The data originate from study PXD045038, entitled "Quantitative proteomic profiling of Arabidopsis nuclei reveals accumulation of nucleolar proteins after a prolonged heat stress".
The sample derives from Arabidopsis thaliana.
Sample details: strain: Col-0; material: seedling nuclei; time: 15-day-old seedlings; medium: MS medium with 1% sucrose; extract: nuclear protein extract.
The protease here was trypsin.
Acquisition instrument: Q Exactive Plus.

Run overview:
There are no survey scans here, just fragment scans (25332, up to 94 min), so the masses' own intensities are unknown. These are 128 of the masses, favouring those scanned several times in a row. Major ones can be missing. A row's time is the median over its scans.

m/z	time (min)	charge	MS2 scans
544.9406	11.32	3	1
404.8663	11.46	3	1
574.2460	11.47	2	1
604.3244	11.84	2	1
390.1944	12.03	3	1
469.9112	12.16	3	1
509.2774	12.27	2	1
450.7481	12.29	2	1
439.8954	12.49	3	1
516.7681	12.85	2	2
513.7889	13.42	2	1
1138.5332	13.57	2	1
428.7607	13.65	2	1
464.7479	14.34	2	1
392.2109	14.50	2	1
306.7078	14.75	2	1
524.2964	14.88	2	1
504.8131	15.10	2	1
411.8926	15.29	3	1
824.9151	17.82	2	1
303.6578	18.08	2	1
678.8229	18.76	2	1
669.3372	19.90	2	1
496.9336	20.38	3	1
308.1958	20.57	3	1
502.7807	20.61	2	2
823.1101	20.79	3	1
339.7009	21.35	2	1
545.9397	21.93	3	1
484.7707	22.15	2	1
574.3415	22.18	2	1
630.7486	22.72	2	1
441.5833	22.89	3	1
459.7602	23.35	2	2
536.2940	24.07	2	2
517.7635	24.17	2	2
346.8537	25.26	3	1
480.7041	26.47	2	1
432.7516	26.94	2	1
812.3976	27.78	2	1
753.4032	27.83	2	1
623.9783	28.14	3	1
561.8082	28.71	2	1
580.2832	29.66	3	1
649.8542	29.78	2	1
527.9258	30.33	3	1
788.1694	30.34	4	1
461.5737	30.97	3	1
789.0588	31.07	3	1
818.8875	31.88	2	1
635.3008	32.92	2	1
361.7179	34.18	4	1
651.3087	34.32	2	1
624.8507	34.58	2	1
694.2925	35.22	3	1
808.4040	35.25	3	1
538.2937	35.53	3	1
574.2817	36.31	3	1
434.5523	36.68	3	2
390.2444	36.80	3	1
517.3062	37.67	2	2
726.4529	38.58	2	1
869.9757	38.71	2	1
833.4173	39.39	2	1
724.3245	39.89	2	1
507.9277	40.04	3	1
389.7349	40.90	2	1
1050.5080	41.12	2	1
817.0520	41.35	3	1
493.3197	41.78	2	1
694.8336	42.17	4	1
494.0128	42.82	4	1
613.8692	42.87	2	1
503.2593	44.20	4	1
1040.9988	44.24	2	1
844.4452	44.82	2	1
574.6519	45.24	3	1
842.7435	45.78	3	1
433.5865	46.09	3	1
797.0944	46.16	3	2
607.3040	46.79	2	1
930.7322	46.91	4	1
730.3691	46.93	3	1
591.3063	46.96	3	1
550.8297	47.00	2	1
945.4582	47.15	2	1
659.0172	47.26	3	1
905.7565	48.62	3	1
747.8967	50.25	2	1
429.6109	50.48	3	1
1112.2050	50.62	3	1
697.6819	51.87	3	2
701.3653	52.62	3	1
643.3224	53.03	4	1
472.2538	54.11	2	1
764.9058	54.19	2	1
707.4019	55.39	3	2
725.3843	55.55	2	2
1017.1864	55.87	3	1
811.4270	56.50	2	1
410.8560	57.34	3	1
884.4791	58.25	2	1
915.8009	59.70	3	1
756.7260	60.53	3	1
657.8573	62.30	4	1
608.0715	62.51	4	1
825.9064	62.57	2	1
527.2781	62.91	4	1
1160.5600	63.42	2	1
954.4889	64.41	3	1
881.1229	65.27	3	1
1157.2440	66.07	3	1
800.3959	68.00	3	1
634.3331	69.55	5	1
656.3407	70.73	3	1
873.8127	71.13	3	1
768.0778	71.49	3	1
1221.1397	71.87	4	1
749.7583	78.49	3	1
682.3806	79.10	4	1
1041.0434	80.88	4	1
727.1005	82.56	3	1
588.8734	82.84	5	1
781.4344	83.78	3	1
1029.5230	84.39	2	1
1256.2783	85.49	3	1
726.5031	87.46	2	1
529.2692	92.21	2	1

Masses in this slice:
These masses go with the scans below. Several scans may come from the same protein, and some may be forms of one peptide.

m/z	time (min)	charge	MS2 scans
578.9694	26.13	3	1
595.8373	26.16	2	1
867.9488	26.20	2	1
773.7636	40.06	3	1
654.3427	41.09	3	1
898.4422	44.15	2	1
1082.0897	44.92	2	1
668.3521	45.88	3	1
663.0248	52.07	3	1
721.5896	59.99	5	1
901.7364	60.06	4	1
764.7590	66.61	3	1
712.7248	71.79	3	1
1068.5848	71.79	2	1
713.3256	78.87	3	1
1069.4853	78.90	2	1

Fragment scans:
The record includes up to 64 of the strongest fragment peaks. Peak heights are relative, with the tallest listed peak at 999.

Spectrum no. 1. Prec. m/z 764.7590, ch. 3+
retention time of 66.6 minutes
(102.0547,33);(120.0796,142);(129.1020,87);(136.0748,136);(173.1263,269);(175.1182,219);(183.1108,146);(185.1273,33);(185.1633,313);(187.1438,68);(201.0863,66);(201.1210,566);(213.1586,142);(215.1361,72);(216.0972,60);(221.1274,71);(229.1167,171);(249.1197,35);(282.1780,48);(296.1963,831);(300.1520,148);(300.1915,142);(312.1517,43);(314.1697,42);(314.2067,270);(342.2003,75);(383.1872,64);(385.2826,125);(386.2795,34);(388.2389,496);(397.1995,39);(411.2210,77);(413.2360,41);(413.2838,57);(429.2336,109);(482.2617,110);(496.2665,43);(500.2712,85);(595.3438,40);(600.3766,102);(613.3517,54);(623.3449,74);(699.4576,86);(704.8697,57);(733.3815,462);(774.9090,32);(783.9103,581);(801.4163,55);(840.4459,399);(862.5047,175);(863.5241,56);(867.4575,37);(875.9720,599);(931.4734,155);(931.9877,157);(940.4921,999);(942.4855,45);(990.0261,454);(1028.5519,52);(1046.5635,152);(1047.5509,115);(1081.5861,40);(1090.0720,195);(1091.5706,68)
Fragment assignments: [(175.1182, "y1"), (388.2389, "y3"), (623.3449, "y11^2"), (704.8697, "y12^2"), (733.3815, "y13^2"), (783.9103, "y14^2"), (840.4459, "y15^2"), (875.9720, "y16^2"), (940.4921, "y17^2"), (990.0261, "y18^2"), (1046.5635, "y19^2"), (1090.0720, "y20^2"), (201.1210, "b2"), (314.2067, "b3"), (613.3517, "b6"), (1047.5509, "b10"), (801.4163, "y7-17"), (1028.5519, "y9-17"), (774.9090, "y14-18^2"), (867.4575, "y16-17^2"), (931.4734, "y17-18^2"), (931.9877, "y17-17^2"), (1081.5861, "y20-17^2"), (183.1108, "b2-18"), (296.1963, "b3-18"), (595.3438, "b6-18"), (173.1263, "a2"), (185.1273, "internal AL"), (185.1633, "internal LV-28"), (187.1438, "internal LT-28"), (201.0863, "internal EA"), (213.1586, "internal LV"), (215.1361, "internal LT"), (229.1167, "internal VE"), (282.1780, "internal SLV-18"), (300.1520, "internal VEA"), (300.1915, "internal SLV"), (314.1697, "internal EAL"), (342.2003, "internal LVE"), (413.2360, "internal LVEA"), (429.2336, "internal SLVE"), (102.0547, "immonium E"), (136.0748, "immonium Y")]
Rank 1: ISLVEALTGYTVNLTTLDGRR - 0.99
From: J domain-containing protein (AN1_LOCUS8417, A0A654EUI1)

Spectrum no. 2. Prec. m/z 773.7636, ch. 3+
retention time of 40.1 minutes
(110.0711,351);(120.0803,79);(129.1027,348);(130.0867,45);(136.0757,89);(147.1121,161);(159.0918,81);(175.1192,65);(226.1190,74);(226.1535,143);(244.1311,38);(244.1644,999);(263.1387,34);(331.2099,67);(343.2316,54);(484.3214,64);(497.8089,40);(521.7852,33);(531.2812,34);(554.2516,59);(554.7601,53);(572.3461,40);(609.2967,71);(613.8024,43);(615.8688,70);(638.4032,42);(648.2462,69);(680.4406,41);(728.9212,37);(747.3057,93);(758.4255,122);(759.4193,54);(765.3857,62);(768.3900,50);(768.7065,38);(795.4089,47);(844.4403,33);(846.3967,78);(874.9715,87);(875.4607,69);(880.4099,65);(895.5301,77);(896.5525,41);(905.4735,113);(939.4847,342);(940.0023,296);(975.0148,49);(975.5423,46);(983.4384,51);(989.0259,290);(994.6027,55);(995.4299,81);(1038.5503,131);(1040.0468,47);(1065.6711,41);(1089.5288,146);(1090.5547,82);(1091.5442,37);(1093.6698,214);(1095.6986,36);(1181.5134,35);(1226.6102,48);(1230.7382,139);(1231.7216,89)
Fragment assignments: [(147.1121, "y1"), (244.1644, "y2"), (343.2316, "y3"), (1089.5288, "y9"), (1226.6102, "y10"), (613.8024, "y10^2"), (975.0148, "y17^2"), (484.3214, "b4"), (680.4406, "b6"), (895.5301, "b8"), (994.6027, "b9"), (497.8089, "b9^2"), (1093.6698, "b10"), (1230.7382, "b11"), (615.8688, "b11^2"), (728.9212, "b13^2"), (874.9715, "b15^2"), (939.4847, "b16^2"), (989.0259, "b17^2"), (1038.5503, "b18^2"), (129.1027, "y1-18"), (130.0867, "y1-17"), (226.1535, "y2-18"), (1065.6711, "a10"), (648.2462, "internal PEYEE"), (110.0711, "immonium H"), (136.0757, "immonium Y")]
Rank 1: RLTIPVTNVVHPEYEEVVPK - 0.99
From: J domain-containing protein (AN1_LOCUS8417, A0A654EUI1)

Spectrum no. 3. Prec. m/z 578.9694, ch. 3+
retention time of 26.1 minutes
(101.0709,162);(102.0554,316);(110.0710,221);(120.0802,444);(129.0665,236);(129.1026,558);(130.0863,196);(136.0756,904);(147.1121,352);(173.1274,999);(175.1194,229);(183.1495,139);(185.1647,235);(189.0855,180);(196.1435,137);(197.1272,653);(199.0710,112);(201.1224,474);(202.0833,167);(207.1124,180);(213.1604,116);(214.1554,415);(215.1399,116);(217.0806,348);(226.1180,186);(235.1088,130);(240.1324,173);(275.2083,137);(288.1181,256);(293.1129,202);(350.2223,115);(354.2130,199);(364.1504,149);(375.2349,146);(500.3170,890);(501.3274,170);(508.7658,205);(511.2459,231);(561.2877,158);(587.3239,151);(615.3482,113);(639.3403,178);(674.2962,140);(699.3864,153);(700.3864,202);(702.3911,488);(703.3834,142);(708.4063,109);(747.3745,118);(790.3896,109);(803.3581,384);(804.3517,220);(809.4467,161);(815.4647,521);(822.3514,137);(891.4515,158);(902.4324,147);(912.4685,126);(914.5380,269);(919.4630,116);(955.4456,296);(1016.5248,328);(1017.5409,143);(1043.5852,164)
Fragment assignments: [(147.1121, "y1"), (275.2083, "y2"), (500.3170, "y4"), (615.3482, "y5"), (702.3911, "y6"), (815.4647, "y7"), (914.5380, "y8"), (1043.5852, "y9"), (639.3403, "y11^2"), (747.3745, "y13^2"), (129.1026, "y1-18"), (130.0863, "y1-17"), (511.2459, "b5-18"), (803.3581, "b7-18"), (804.3517, "b7-17"), (902.4324, "b8-18"), (101.0709, "a1"), (214.1554, "a2"), (288.1181, "internal SEA"), (354.2130, "internal PQK"), (364.1504, "internal EAY"), (102.0554, "immonium E"), (136.0756, "immonium Y")]
Rank 1: QISEAYEVLSDPQKK - 0.99
From: J domain-containing protein (AN1_LOCUS8417, A0A654EUI1)

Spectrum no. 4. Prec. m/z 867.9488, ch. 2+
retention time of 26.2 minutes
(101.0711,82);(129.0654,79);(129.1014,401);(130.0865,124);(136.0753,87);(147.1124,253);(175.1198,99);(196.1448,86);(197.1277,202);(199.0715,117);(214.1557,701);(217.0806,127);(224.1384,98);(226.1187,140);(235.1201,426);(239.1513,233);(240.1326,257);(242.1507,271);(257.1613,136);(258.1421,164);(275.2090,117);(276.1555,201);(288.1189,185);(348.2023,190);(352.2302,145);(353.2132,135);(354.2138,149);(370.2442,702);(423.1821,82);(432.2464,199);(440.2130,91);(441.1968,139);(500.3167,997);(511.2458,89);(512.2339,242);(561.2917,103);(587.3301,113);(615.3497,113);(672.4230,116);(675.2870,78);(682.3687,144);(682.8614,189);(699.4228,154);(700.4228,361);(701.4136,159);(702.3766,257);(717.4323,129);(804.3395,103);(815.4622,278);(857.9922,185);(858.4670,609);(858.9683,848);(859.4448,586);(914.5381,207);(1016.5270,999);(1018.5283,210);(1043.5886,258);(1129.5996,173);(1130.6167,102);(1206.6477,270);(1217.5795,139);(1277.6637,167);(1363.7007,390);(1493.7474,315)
The same neutral mass as scan 3, in a different charge state and at about the same time. Recurring here: that scan's y1, y2, y4, y5, y6, y7, y8 and y9.
Fragment assignments: [(147.1124, "y1"), (275.2090, "y2"), (500.3167, "y4"), (615.3497, "y5"), (702.3766, "y6"), (815.4622, "y7"), (914.5381, "y8"), (1043.5886, "y9"), (1206.6477, "y10"), (1277.6637, "y11"), (1493.7474, "y13"), (242.1507, "b2"), (129.1014, "y1-18"), (130.0865, "y1-17"), (224.1384, "b2-18"), (440.2130, "b4-18"), (441.1968, "b4-17"), (511.2458, "b5-18"), (512.2339, "b5-17"), (675.2870, "b6-17"), (804.3395, "b7-17"), (1217.5795, "b11-18"), (101.0711, "a1"), (214.1557, "a2"), (859.4448, "precursor-17^2"), (288.1189, "internal SEA"), (354.2138, "internal PQK"), (136.0753, "immonium Y")]
Rank 1: QISEAYEVLSDPQKK - 0.99
From: J domain-containing protein (AN1_LOCUS8417, A0A654EUI1)
Probably co-isolated: QKLPHLPGTSIEGVEK (2+), giving b2 257.1613, y2 276.1555, b3 370.2442, y4 432.2464, y5 561.2917, y10 1016.5270

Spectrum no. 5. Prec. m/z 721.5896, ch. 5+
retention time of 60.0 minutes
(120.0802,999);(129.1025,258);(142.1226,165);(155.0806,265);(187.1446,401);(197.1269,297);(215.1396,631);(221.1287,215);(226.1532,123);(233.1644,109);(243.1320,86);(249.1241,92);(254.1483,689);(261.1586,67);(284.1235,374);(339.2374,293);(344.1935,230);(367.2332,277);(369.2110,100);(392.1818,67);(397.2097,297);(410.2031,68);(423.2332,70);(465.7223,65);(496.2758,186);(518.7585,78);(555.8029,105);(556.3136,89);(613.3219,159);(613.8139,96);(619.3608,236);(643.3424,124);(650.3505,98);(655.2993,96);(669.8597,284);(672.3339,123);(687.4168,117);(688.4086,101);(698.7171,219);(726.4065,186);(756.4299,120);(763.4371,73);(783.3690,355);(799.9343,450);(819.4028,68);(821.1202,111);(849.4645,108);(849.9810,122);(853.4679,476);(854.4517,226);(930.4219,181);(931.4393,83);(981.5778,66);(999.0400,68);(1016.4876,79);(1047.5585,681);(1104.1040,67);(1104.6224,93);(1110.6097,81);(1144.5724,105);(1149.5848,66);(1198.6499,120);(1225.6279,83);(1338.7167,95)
Fragment assignments: [(423.2332, "y3"), (619.3608, "y5"), (756.4299, "y6"), (853.4679, "y7"), (981.5778, "y8"), (1110.6097, "y9"), (555.8029, "y9^2"), (1225.6279, "y10"), (613.3219, "y10^2"), (1338.7167, "y11"), (669.8597, "y11^2"), (726.4065, "y12^2"), (799.9343, "y13^2"), (849.4645, "y14^2"), (999.0400, "y17^2"), (1047.5585, "y18^2"), (698.7171, "y18^3"), (1104.1040, "y19^2"), (215.1396, "b2"), (1016.4876, "b9"), (1144.5724, "b10"), (197.1269, "b2-18"), (344.1935, "b3-18"), (187.1446, "a2"), (155.0806, "internal PG"), (221.1287, "internal TF-28"), (226.1532, "internal KP"), (233.1644, "internal FI-28"), (249.1241, "internal TF"), (254.1483, "internal PGV"), (261.1586, "internal FI"), (284.1235, "internal PAD"), (367.2332, "internal PGVI"), (397.2097, "internal IPAD"), (496.2758, "internal PADLV"), (643.3424, "internal PADLVF"), (655.2993, "internal PEKGNE"), (120.0802, "immonium F")]
Rank 1: ITFPEKGNEQPGVIPADLVFIIDEKPHPVFTR - 0.99
From: J domain-containing protein (AN1_LOCUS8417, A0A654EUI1)

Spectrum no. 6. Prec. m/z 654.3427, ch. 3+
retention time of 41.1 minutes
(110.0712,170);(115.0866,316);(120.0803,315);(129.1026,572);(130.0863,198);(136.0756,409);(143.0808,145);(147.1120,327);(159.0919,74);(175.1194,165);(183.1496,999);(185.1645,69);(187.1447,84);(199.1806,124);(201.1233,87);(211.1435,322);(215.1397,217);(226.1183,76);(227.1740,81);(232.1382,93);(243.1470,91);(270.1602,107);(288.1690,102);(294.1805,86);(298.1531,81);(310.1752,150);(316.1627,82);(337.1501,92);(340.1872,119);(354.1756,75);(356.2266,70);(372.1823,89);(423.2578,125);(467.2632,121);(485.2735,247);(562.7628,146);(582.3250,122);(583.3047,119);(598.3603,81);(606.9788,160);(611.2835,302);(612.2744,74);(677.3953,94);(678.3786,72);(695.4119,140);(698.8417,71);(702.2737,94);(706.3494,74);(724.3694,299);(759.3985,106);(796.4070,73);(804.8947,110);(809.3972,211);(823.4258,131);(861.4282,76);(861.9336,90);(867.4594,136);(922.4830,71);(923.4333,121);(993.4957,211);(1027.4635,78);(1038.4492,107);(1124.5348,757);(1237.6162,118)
Fragment assignments: [(147.1120, "y1"), (310.1752, "y2"), (423.2578, "y3"), (867.4594, "y7"), (1027.4635, "y8"), (1124.5348, "y9"), (562.7628, "y9^2"), (1237.6162, "y10"), (804.8947, "y13^2"), (861.4282, "y14^2"), (606.9788, "y15^3"), (143.0808, "b2"), (129.1026, "y1-18"), (130.0863, "y1-17"), (115.0866, "a2"), (340.1872, "internal PIE"), (356.2266, "internal NKL"), (582.3250, "internal PIENK"), (702.2737, "internal PC(+57.02)SLED"), (136.0756, "immonium Y"), (861.9336, "y14^2+i")]
Rank 1: AAPIENKLPC(+57.02)SLEDLYK - 0.99
From: J domain-containing protein (AN1_LOCUS8417, A0A654EUI1)

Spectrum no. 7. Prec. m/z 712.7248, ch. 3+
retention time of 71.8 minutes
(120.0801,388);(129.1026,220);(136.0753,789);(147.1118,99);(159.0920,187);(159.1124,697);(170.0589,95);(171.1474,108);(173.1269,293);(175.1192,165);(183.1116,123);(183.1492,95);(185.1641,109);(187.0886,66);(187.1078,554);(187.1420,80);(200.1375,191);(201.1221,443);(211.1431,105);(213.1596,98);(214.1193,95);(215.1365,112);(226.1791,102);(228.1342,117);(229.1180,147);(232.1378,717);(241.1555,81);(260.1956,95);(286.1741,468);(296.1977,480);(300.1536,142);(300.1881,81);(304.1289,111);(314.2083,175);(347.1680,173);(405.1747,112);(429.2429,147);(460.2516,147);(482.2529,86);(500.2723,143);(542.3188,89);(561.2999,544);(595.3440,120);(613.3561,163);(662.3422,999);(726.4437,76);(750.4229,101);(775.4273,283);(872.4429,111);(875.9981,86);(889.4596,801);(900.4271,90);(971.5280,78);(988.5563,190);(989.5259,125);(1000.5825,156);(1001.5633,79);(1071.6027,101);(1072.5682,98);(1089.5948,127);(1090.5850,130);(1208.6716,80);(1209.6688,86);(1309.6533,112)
Relative to scan 1, the neutral mass is about 156.10 Da lighter. Recurring here: scan 1's b2, b3, b6 and y1. Shifted by that mass: that scan's y3 to 232.1378 (y2 here).
Fragment assignments: [(175.1192, "y1"), (232.1378, "y2"), (347.1680, "y3"), (460.2516, "y4"), (561.2999, "y5"), (662.3422, "y6"), (775.4273, "y7"), (889.4596, "y8"), (988.5563, "y9"), (1089.5948, "y10"), (1309.6533, "y12"), (201.1221, "b2"), (314.2083, "b3"), (542.3188, "b5"), (613.3561, "b6"), (726.4437, "b7"), (872.4429, "y8-17"), (971.5280, "y9-17"), (1072.5682, "y10-17"), (183.1116, "b2-18"), (296.1977, "b3-18"), (595.3440, "b6-18"), (173.1269, "a2"), (185.1641, "internal LV-28"), (200.1375, "internal NL-28"), (213.1596, "internal LV"), (214.1193, "internal VN"), (228.1342, "internal NL"), (229.1180, "internal VE"), (286.1741, "internal ALT"), (300.1536, "internal VEA"), (136.0753, "immonium Y")]
Rank 1: ISLVEALTGYTVNLTTLDGR - 0.99
From: J domain-containing protein (AN1_LOCUS8417, A0A654EUI1)

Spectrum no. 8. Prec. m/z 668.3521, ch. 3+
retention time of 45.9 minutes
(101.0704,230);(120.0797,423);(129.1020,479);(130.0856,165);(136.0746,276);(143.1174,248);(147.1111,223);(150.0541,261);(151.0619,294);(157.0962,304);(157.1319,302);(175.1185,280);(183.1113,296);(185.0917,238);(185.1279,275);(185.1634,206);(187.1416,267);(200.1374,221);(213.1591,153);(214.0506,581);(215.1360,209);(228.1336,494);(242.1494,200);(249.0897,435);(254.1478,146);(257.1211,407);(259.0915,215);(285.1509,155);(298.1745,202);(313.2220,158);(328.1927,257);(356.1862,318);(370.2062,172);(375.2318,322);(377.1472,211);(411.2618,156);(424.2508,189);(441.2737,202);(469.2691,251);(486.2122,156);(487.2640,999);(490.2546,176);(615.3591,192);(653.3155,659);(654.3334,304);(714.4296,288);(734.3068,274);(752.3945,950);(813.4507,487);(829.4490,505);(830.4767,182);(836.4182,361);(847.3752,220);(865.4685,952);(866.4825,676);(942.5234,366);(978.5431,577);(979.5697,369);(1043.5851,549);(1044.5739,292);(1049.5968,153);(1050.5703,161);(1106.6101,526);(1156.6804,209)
Fragment assignments: [(147.1111, "y1"), (487.2640, "y4"), (615.3591, "y5"), (714.4296, "y6"), (829.4490, "y7"), (942.5234, "y8"), (1043.5851, "y9"), (1156.6804, "y10"), (249.0897, "b2"), (377.1472, "b3"), (734.3068, "b6"), (847.3752, "b7"), (129.1020, "y1-18"), (130.0856, "y1-17"), (185.0917, "b2-64"), (101.0704, "immonium Q")]
Rank 1: TM(+15.99)QVEEILTIDVKPGWK - 0.99
From: J domain-containing protein (AN1_LOCUS8417, A0A654EUI1)

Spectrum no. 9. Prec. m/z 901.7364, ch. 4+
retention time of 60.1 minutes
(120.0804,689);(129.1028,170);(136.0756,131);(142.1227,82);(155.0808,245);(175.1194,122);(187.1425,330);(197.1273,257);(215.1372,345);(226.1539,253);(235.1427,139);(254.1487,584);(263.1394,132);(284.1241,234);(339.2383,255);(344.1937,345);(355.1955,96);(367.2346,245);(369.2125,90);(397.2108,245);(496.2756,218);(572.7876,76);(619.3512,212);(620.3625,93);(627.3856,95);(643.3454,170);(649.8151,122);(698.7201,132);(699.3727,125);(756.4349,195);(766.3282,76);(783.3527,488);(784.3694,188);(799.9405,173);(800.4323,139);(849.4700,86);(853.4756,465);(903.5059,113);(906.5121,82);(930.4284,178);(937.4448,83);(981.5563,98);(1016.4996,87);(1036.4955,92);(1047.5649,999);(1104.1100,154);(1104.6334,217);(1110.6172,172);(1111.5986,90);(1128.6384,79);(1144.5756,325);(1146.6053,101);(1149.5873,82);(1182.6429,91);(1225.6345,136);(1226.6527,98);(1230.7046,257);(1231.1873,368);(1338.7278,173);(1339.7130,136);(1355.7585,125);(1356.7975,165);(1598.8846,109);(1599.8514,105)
The same neutral mass as scan 5, in a different charge state and at about the same time. The peaks in common include scan 5's y9, y10, y11, y13^2, y14^2, y18^2, y18^3 and y19^2.
Fragment assignments: [(175.1194, "y1"), (619.3512, "y5"), (853.4756, "y7"), (981.5563, "y8"), (1110.6172, "y9"), (1225.6345, "y10"), (1338.7278, "y11"), (1598.8846, "y13"), (799.9405, "y13^2"), (849.4700, "y14^2"), (1047.5649, "y18^2"), (698.7201, "y18^3"), (1104.1100, "y19^2"), (1230.7046, "y22^2"), (215.1372, "b2"), (1016.4996, "b9"), (1144.5756, "b10"), (572.7876, "b10^2"), (649.8151, "b12^2"), (197.1273, "b2-18"), (344.1937, "b3-18"), (699.3727, "b6-17"), (187.1425, "a2"), (155.0808, "internal PG"), (226.1539, "internal KP"), (254.1487, "internal PGV"), (284.1241, "internal PAD"), (355.1955, "internal PEK"), (367.2346, "internal PGVI"), (397.2108, "internal IPAD"), (496.2756, "internal PADLV"), (643.3454, "internal PADLVF"), (120.0804, "immonium F")]
Rank 1: ITFPEKGNEQPGVIPADLVFIIDEKPHPVFTR - 0.90
From: J domain-containing protein (AN1_LOCUS8417, A0A654EUI1)

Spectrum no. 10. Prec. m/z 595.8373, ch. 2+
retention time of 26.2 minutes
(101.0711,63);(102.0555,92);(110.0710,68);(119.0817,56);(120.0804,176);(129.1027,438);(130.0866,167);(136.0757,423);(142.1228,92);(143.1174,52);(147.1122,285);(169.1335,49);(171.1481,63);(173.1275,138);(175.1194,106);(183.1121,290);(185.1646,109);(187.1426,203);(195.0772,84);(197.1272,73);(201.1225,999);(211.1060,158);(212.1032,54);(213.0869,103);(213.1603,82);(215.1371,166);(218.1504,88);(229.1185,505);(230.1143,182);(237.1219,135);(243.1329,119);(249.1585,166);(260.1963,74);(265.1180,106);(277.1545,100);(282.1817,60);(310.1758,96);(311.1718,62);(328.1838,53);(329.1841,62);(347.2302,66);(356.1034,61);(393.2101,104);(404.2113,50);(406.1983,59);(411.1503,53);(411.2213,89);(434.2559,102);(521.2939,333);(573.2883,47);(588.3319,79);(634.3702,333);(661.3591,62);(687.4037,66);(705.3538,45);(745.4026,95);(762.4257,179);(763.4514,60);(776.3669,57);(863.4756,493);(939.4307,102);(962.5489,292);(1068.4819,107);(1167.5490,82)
Fragment assignments: [(147.1122, "y1"), (260.1963, "y2"), (347.2302, "y3"), (434.2559, "y4"), (521.2939, "y5"), (634.3702, "y6"), (762.4257, "y7"), (863.4756, "y8"), (962.5489, "y9"), (229.1185, "b2"), (328.1838, "b3"), (129.1027, "y1-18"), (130.0866, "y1-17"), (745.4026, "y7-17"), (211.1060, "b2-18"), (310.1758, "b3-18"), (411.2213, "b4-18"), (102.0555, "a1"), (201.1225, "a2"), (212.1032, "internal TQ-18"), (230.1143, "internal TQ"), (101.0711, "immonium Q")]
Rank 1: EVVTQISSSLK - 0.99
From: Probable alpha-mannosidase At5g13980 (At5g13980, Q8LPJ3)

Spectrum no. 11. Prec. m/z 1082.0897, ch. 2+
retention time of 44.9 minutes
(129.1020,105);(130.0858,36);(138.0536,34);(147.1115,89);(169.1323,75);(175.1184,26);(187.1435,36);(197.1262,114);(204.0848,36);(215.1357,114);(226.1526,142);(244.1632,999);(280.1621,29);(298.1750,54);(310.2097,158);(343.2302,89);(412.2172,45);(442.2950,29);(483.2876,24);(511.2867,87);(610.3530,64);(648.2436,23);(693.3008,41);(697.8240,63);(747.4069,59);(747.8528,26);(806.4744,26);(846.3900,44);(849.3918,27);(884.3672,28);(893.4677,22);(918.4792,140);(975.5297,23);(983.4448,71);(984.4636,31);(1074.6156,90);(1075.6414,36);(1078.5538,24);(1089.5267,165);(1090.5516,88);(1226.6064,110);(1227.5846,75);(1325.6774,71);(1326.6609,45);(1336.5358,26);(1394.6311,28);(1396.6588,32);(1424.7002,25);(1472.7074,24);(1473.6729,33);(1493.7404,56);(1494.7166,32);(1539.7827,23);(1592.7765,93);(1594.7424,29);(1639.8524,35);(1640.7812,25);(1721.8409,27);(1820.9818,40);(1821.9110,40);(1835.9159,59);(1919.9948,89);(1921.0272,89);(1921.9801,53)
Relative to scan 2, the neutral mass is about 156.10 Da lighter. Shared peaks include that scan's y1, y2, y3, y9 and y10. Moved by the same mass: scan 2's b11 to 1074.6156 (b10 here).
Fragment assignments: [(147.1115, "y1"), (244.1632, "y2"), (343.2302, "y3"), (442.2950, "y4"), (1089.5267, "y9"), (1226.6064, "y10"), (1325.6774, "y11"), (1424.7002, "y12"), (1639.8524, "y14"), (1835.9159, "y16"), (918.4792, "y16^2"), (215.1357, "b2"), (1074.6156, "b10"), (1721.8409, "b15"), (1919.9948, "b17"), (129.1020, "y1-18"), (130.0858, "y1-17"), (226.1526, "y2-18"), (197.1262, "b2-18"), (310.2097, "b3-18"), (187.1435, "a2"), (280.1621, "internal PVT-18"), (298.1750, "internal PVT"), (412.2172, "internal PVTN"), (610.3530, "internal PVTNVV"), (648.2436, "internal PEYEE")]
Rank 1: LTIPVTNVVHPEYEEVVPK - 0.99
From: J domain-containing protein (AN1_LOCUS8417, A0A654EUI1)

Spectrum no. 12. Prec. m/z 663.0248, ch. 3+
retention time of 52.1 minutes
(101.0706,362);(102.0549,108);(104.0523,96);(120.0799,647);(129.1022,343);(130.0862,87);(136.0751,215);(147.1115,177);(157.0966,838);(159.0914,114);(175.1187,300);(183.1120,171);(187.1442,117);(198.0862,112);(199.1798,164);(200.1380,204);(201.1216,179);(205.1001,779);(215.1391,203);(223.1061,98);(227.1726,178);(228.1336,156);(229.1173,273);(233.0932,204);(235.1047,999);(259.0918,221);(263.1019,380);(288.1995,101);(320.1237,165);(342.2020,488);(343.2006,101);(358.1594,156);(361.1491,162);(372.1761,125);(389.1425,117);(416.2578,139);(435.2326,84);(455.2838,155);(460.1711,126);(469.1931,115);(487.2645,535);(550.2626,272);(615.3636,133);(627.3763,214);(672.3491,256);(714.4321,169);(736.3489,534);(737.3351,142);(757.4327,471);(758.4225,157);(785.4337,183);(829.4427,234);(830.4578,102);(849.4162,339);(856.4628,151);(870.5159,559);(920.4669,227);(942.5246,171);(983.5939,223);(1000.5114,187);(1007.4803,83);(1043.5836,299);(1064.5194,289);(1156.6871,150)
Compared with scan 8, the neutral mass is about 15.98 Da lighter. Recurring here: scan 8's y1, y4, y5, y6, y7, y8, y9 and y10.
Fragment assignments: [(147.1115, "y1"), (487.2645, "y4"), (615.3636, "y5"), (714.4321, "y6"), (829.4427, "y7"), (942.5246, "y8"), (1043.5836, "y9"), (1156.6871, "y10"), (233.0932, "b2"), (361.1491, "b3"), (129.1022, "y1-18"), (130.0862, "y1-17"), (205.1001, "a2"), (358.1594, "internal VEE"), (372.1761, "internal EEI"), (101.0706, "immonium Q"), (102.0549, "immonium E"), (104.0523, "immonium M"), (159.0914, "immonium W")]
Rank 1: TMQVEEILTIDVKPGWK - 0.99
From: J domain-containing protein (AN1_LOCUS8417, A0A654EUI1)
Probably co-isolated: DFGSALWDM(+15.99)IR (2+), giving y1 175.1187, b2 263.1019, y2 288.1995, b3 320.1237, y3 435.2326, y4 550.2626, y9 1064.5194

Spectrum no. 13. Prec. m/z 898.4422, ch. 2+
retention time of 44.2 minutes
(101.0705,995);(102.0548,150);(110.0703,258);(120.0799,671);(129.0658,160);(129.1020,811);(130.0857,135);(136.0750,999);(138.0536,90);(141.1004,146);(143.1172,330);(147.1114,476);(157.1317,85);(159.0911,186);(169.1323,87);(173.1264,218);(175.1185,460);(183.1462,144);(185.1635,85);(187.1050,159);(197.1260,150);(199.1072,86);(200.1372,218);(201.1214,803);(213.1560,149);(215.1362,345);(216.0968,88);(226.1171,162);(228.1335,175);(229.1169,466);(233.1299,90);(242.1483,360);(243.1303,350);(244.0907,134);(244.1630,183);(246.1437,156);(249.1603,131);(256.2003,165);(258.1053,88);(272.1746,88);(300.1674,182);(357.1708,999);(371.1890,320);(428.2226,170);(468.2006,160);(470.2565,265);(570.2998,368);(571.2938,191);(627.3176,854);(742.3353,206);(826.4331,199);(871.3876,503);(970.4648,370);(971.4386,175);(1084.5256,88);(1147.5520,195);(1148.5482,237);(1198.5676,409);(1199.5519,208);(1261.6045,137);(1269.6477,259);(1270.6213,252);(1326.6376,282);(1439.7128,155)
Fragment assignments: [(175.1185, "y1"), (570.2998, "y5"), (627.3176, "y6"), (742.3353, "y7"), (871.3876, "y8"), (970.4648, "y9"), (1198.5676, "y11"), (1326.6376, "y12"), (1439.7128, "y13"), (229.1169, "b2"), (357.1708, "b3"), (470.2565, "b4"), (826.4331, "b7"), (201.1214, "a2"), (101.0705, "immonium Q"), (102.0548, "immonium E")]
Rank 1: DLQLQDLVEDGPPNSR - 0.99
From: Large ribosomal RNA subunit accumulation protein YCED homolog 2, chloroplastic (At3g19800, Q9C5M1)

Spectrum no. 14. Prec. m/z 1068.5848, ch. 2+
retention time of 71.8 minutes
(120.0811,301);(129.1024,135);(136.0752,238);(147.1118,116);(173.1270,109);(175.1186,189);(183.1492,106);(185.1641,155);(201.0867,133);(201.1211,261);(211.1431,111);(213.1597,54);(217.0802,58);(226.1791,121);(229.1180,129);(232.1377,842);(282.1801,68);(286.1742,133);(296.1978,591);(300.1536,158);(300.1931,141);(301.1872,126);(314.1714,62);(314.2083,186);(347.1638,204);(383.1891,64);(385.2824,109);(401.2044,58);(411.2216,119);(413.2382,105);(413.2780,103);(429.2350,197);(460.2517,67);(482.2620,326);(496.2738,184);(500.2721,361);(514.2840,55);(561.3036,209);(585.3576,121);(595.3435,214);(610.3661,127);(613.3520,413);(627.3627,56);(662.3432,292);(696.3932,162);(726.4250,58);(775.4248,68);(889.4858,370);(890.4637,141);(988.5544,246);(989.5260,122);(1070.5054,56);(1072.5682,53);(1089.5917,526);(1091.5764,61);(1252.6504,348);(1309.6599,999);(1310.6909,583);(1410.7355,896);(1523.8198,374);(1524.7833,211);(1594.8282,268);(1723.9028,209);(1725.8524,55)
Same neutral mass as scan 7, in a different charge state and at about the same time. Shared peaks include scan 7's y3, y4, y5, y6, y7, y9, y10 and y12.
Fragment assignments: [(175.1186, "y1"), (232.1377, "y2"), (347.1638, "y3"), (460.2517, "y4"), (561.3036, "y5"), (662.3432, "y6"), (775.4248, "y7"), (889.4858, "y8"), (988.5544, "y9"), (1089.5917, "y10"), (1252.6504, "y11"), (1309.6599, "y12"), (1410.7355, "y13"), (1523.8198, "y14"), (1594.8282, "y15"), (1723.9028, "y16"), (201.1211, "b2"), (314.2083, "b3"), (413.2780, "b4"), (613.3520, "b6"), (1072.5682, "y10-17"), (296.1978, "b3-18"), (595.3435, "b6-18"), (173.1270, "a2"), (385.2824, "a4"), (585.3576, "a6"), (185.1641, "internal LV-28"), (201.0867, "internal EA"), (213.1597, "internal LV"), (229.1180, "internal VE"), (282.1801, "internal SLV-18"), (286.1742, "internal ALT"), (300.1536, "internal VEA"), (300.1931, "internal SLV"), (314.1714, "internal EAL"), (413.2382, "internal LVEA"), (429.2350, "internal SLVE"), (136.0752, "immonium Y")]
Rank 1: ISLVEALTGYTVNLTTLDGR - 0.99
From: J domain-containing protein (AN1_LOCUS8417, A0A654EUI1)

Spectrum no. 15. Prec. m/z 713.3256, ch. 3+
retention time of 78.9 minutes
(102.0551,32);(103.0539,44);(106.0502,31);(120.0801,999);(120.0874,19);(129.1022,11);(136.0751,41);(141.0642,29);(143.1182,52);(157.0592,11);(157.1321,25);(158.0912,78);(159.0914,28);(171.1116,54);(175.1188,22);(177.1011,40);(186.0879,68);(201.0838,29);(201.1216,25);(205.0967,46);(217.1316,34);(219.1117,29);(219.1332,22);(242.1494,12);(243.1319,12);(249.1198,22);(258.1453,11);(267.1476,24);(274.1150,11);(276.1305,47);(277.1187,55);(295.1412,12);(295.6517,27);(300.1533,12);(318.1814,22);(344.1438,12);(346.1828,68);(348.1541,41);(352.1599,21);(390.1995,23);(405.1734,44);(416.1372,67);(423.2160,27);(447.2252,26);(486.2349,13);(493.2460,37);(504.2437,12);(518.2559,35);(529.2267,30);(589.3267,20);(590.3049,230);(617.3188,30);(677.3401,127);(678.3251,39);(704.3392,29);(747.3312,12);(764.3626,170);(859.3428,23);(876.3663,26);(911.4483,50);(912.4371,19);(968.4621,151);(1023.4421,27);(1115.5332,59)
Fragment assignments: [(175.1188, "y1"), (346.1828, "y4"), (493.2460, "y5"), (590.3049, "y6"), (295.6517, "y6^2"), (677.3401, "y7"), (764.3626, "y8"), (911.4483, "y9"), (968.4621, "y10"), (1115.5332, "y11"), (186.0879, "b2"), (416.1372, "b4"), (529.2267, "b5"), (747.3312, "b7"), (876.3663, "b8"), (1023.4421, "b9"), (447.2252, "y9-18^2"), (859.3428, "b8-17"), (158.0912, "a2"), (177.1011, "internal FG-28"), (205.0967, "internal FG"), (219.1117, "internal FA"), (277.1187, "internal EF"), (344.1438, "internal DDI"), (348.1541, "internal FAE"), (102.0551, "immonium E"), (120.0801, "immonium F")]
Rank 1: NADDIFAEFFGFSSPFGGGR - 0.99
From: J domain-containing protein (AN1_LOCUS8417, A0A654EUI1)

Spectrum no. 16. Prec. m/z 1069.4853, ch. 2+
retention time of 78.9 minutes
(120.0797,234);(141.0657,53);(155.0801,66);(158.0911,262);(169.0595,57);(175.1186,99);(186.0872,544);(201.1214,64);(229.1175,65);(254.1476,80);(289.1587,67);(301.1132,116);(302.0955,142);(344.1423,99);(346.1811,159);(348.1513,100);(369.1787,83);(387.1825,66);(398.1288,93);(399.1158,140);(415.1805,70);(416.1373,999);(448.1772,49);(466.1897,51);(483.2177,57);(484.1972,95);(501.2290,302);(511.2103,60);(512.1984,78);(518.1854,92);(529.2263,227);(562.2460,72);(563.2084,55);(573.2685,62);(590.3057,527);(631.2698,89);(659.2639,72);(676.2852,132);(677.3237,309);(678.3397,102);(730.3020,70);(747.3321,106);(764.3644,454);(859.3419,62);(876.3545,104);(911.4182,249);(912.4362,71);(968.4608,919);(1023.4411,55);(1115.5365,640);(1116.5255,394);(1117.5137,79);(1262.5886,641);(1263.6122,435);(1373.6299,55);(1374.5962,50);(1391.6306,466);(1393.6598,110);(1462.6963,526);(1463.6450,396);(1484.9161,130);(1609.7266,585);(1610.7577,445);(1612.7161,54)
Same neutral mass as scan 15, at another charge and at about the same time. Recurring here: that scan's b9, y1, y4, y6, y7, y8, y10 and y11.
Fragment assignments: [(175.1186, "y1"), (289.1587, "y3"), (346.1811, "y4"), (590.3057, "y6"), (677.3237, "y7"), (764.3644, "y8"), (968.4608, "y10"), (1115.5365, "y11"), (1262.5886, "y12"), (1391.6306, "y13"), (1462.6963, "y14"), (1609.7266, "y15"), (186.0872, "b2"), (301.1132, "b3"), (416.1373, "b4"), (529.2263, "b5"), (676.2852, "b6"), (747.3321, "b7"), (1023.4411, "b9"), (1374.5962, "b12"), (573.2685, "y6-17"), (1373.6299, "y13-18"), (169.0595, "b2-17"), (398.1288, "b4-18"), (399.1158, "b4-17"), (511.2103, "b5-18"), (512.1984, "b5-17"), (659.2639, "b6-17"), (730.3020, "b7-17"), (859.3419, "b8-17"), (158.0911, "a2"), (501.2290, "a5"), (201.1214, "internal DI-28"), (229.1175, "internal DI"), (302.0955, "internal ADD"), (344.1423, "internal DDI"), (348.1513, "internal FAE"), (415.1805, "internal ADDI"), (120.0797, "immonium F")]
Rank 1: NADDIFAEFFGFSSPFGGGR - 0.99
From: J domain-containing protein (AN1_LOCUS8417, A0A654EUI1)

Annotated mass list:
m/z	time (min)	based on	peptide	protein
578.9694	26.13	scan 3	QISEAYEVLSDPQKK	J domain-containing protein (A0A654EUI1)
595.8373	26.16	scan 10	EVVTQISSSLK	At5g13980
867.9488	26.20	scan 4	QISEAYEVLSDPQKK	J domain-containing protein (A0A654EUI1)
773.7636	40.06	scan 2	RLTIPVTNVVHPEYEEVVPK	J domain-containing protein (A0A654EUI1)
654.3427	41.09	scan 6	AAPIENKLPC(+57.02)SLEDLYK	J domain-containing protein (A0A654EUI1)
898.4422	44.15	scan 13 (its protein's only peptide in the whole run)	DLQLQDLVEDGPPNSR	At3g19800 (rests on one peptide)
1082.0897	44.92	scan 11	LTIPVTNVVHPEYEEVVPK	J domain-containing protein (A0A654EUI1)
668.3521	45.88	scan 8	TM(+15.99)QVEEILTIDVKPGWK	J domain-containing protein (A0A654EUI1)
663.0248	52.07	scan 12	TMQVEEILTIDVKPGWK	J domain-containing protein (A0A654EUI1)
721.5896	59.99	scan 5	ITFPEKGNEQPGVIPADLVFIIDEKPHPVFTR	J domain-containing protein (A0A654EUI1)
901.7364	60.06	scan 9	ITFPEKGNEQPGVIPADLVFIIDEKPHPVFTR	J domain-containing protein (A0A654EUI1)
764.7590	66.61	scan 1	ISLVEALTGYTVNLTTLDGRR	J domain-containing protein (A0A654EUI1)
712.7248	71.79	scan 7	ISLVEALTGYTVNLTTLDGR	J domain-containing protein (A0A654EUI1)
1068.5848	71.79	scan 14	ISLVEALTGYTVNLTTLDGR	J domain-containing protein (A0A654EUI1)
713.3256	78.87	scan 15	NADDIFAEFFGFSSPFGGGR	J domain-containing protein (A0A654EUI1)
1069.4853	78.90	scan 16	NADDIFAEFFGFSSPFGGGR	J domain-containing protein (A0A654EUI1)

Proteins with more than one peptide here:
- Scans 1, 2, 3, 4, 5, 6, 7, 8, 9, 11, 12, 14, 15 and 16: 9 peptides of J domain-containing protein (AN1_LOCUS8417, A0A654EUI1). These scans cover residues 49-63, 104-123, 160-176, 195-211, 216-247 and 258-297 of its 337 residues.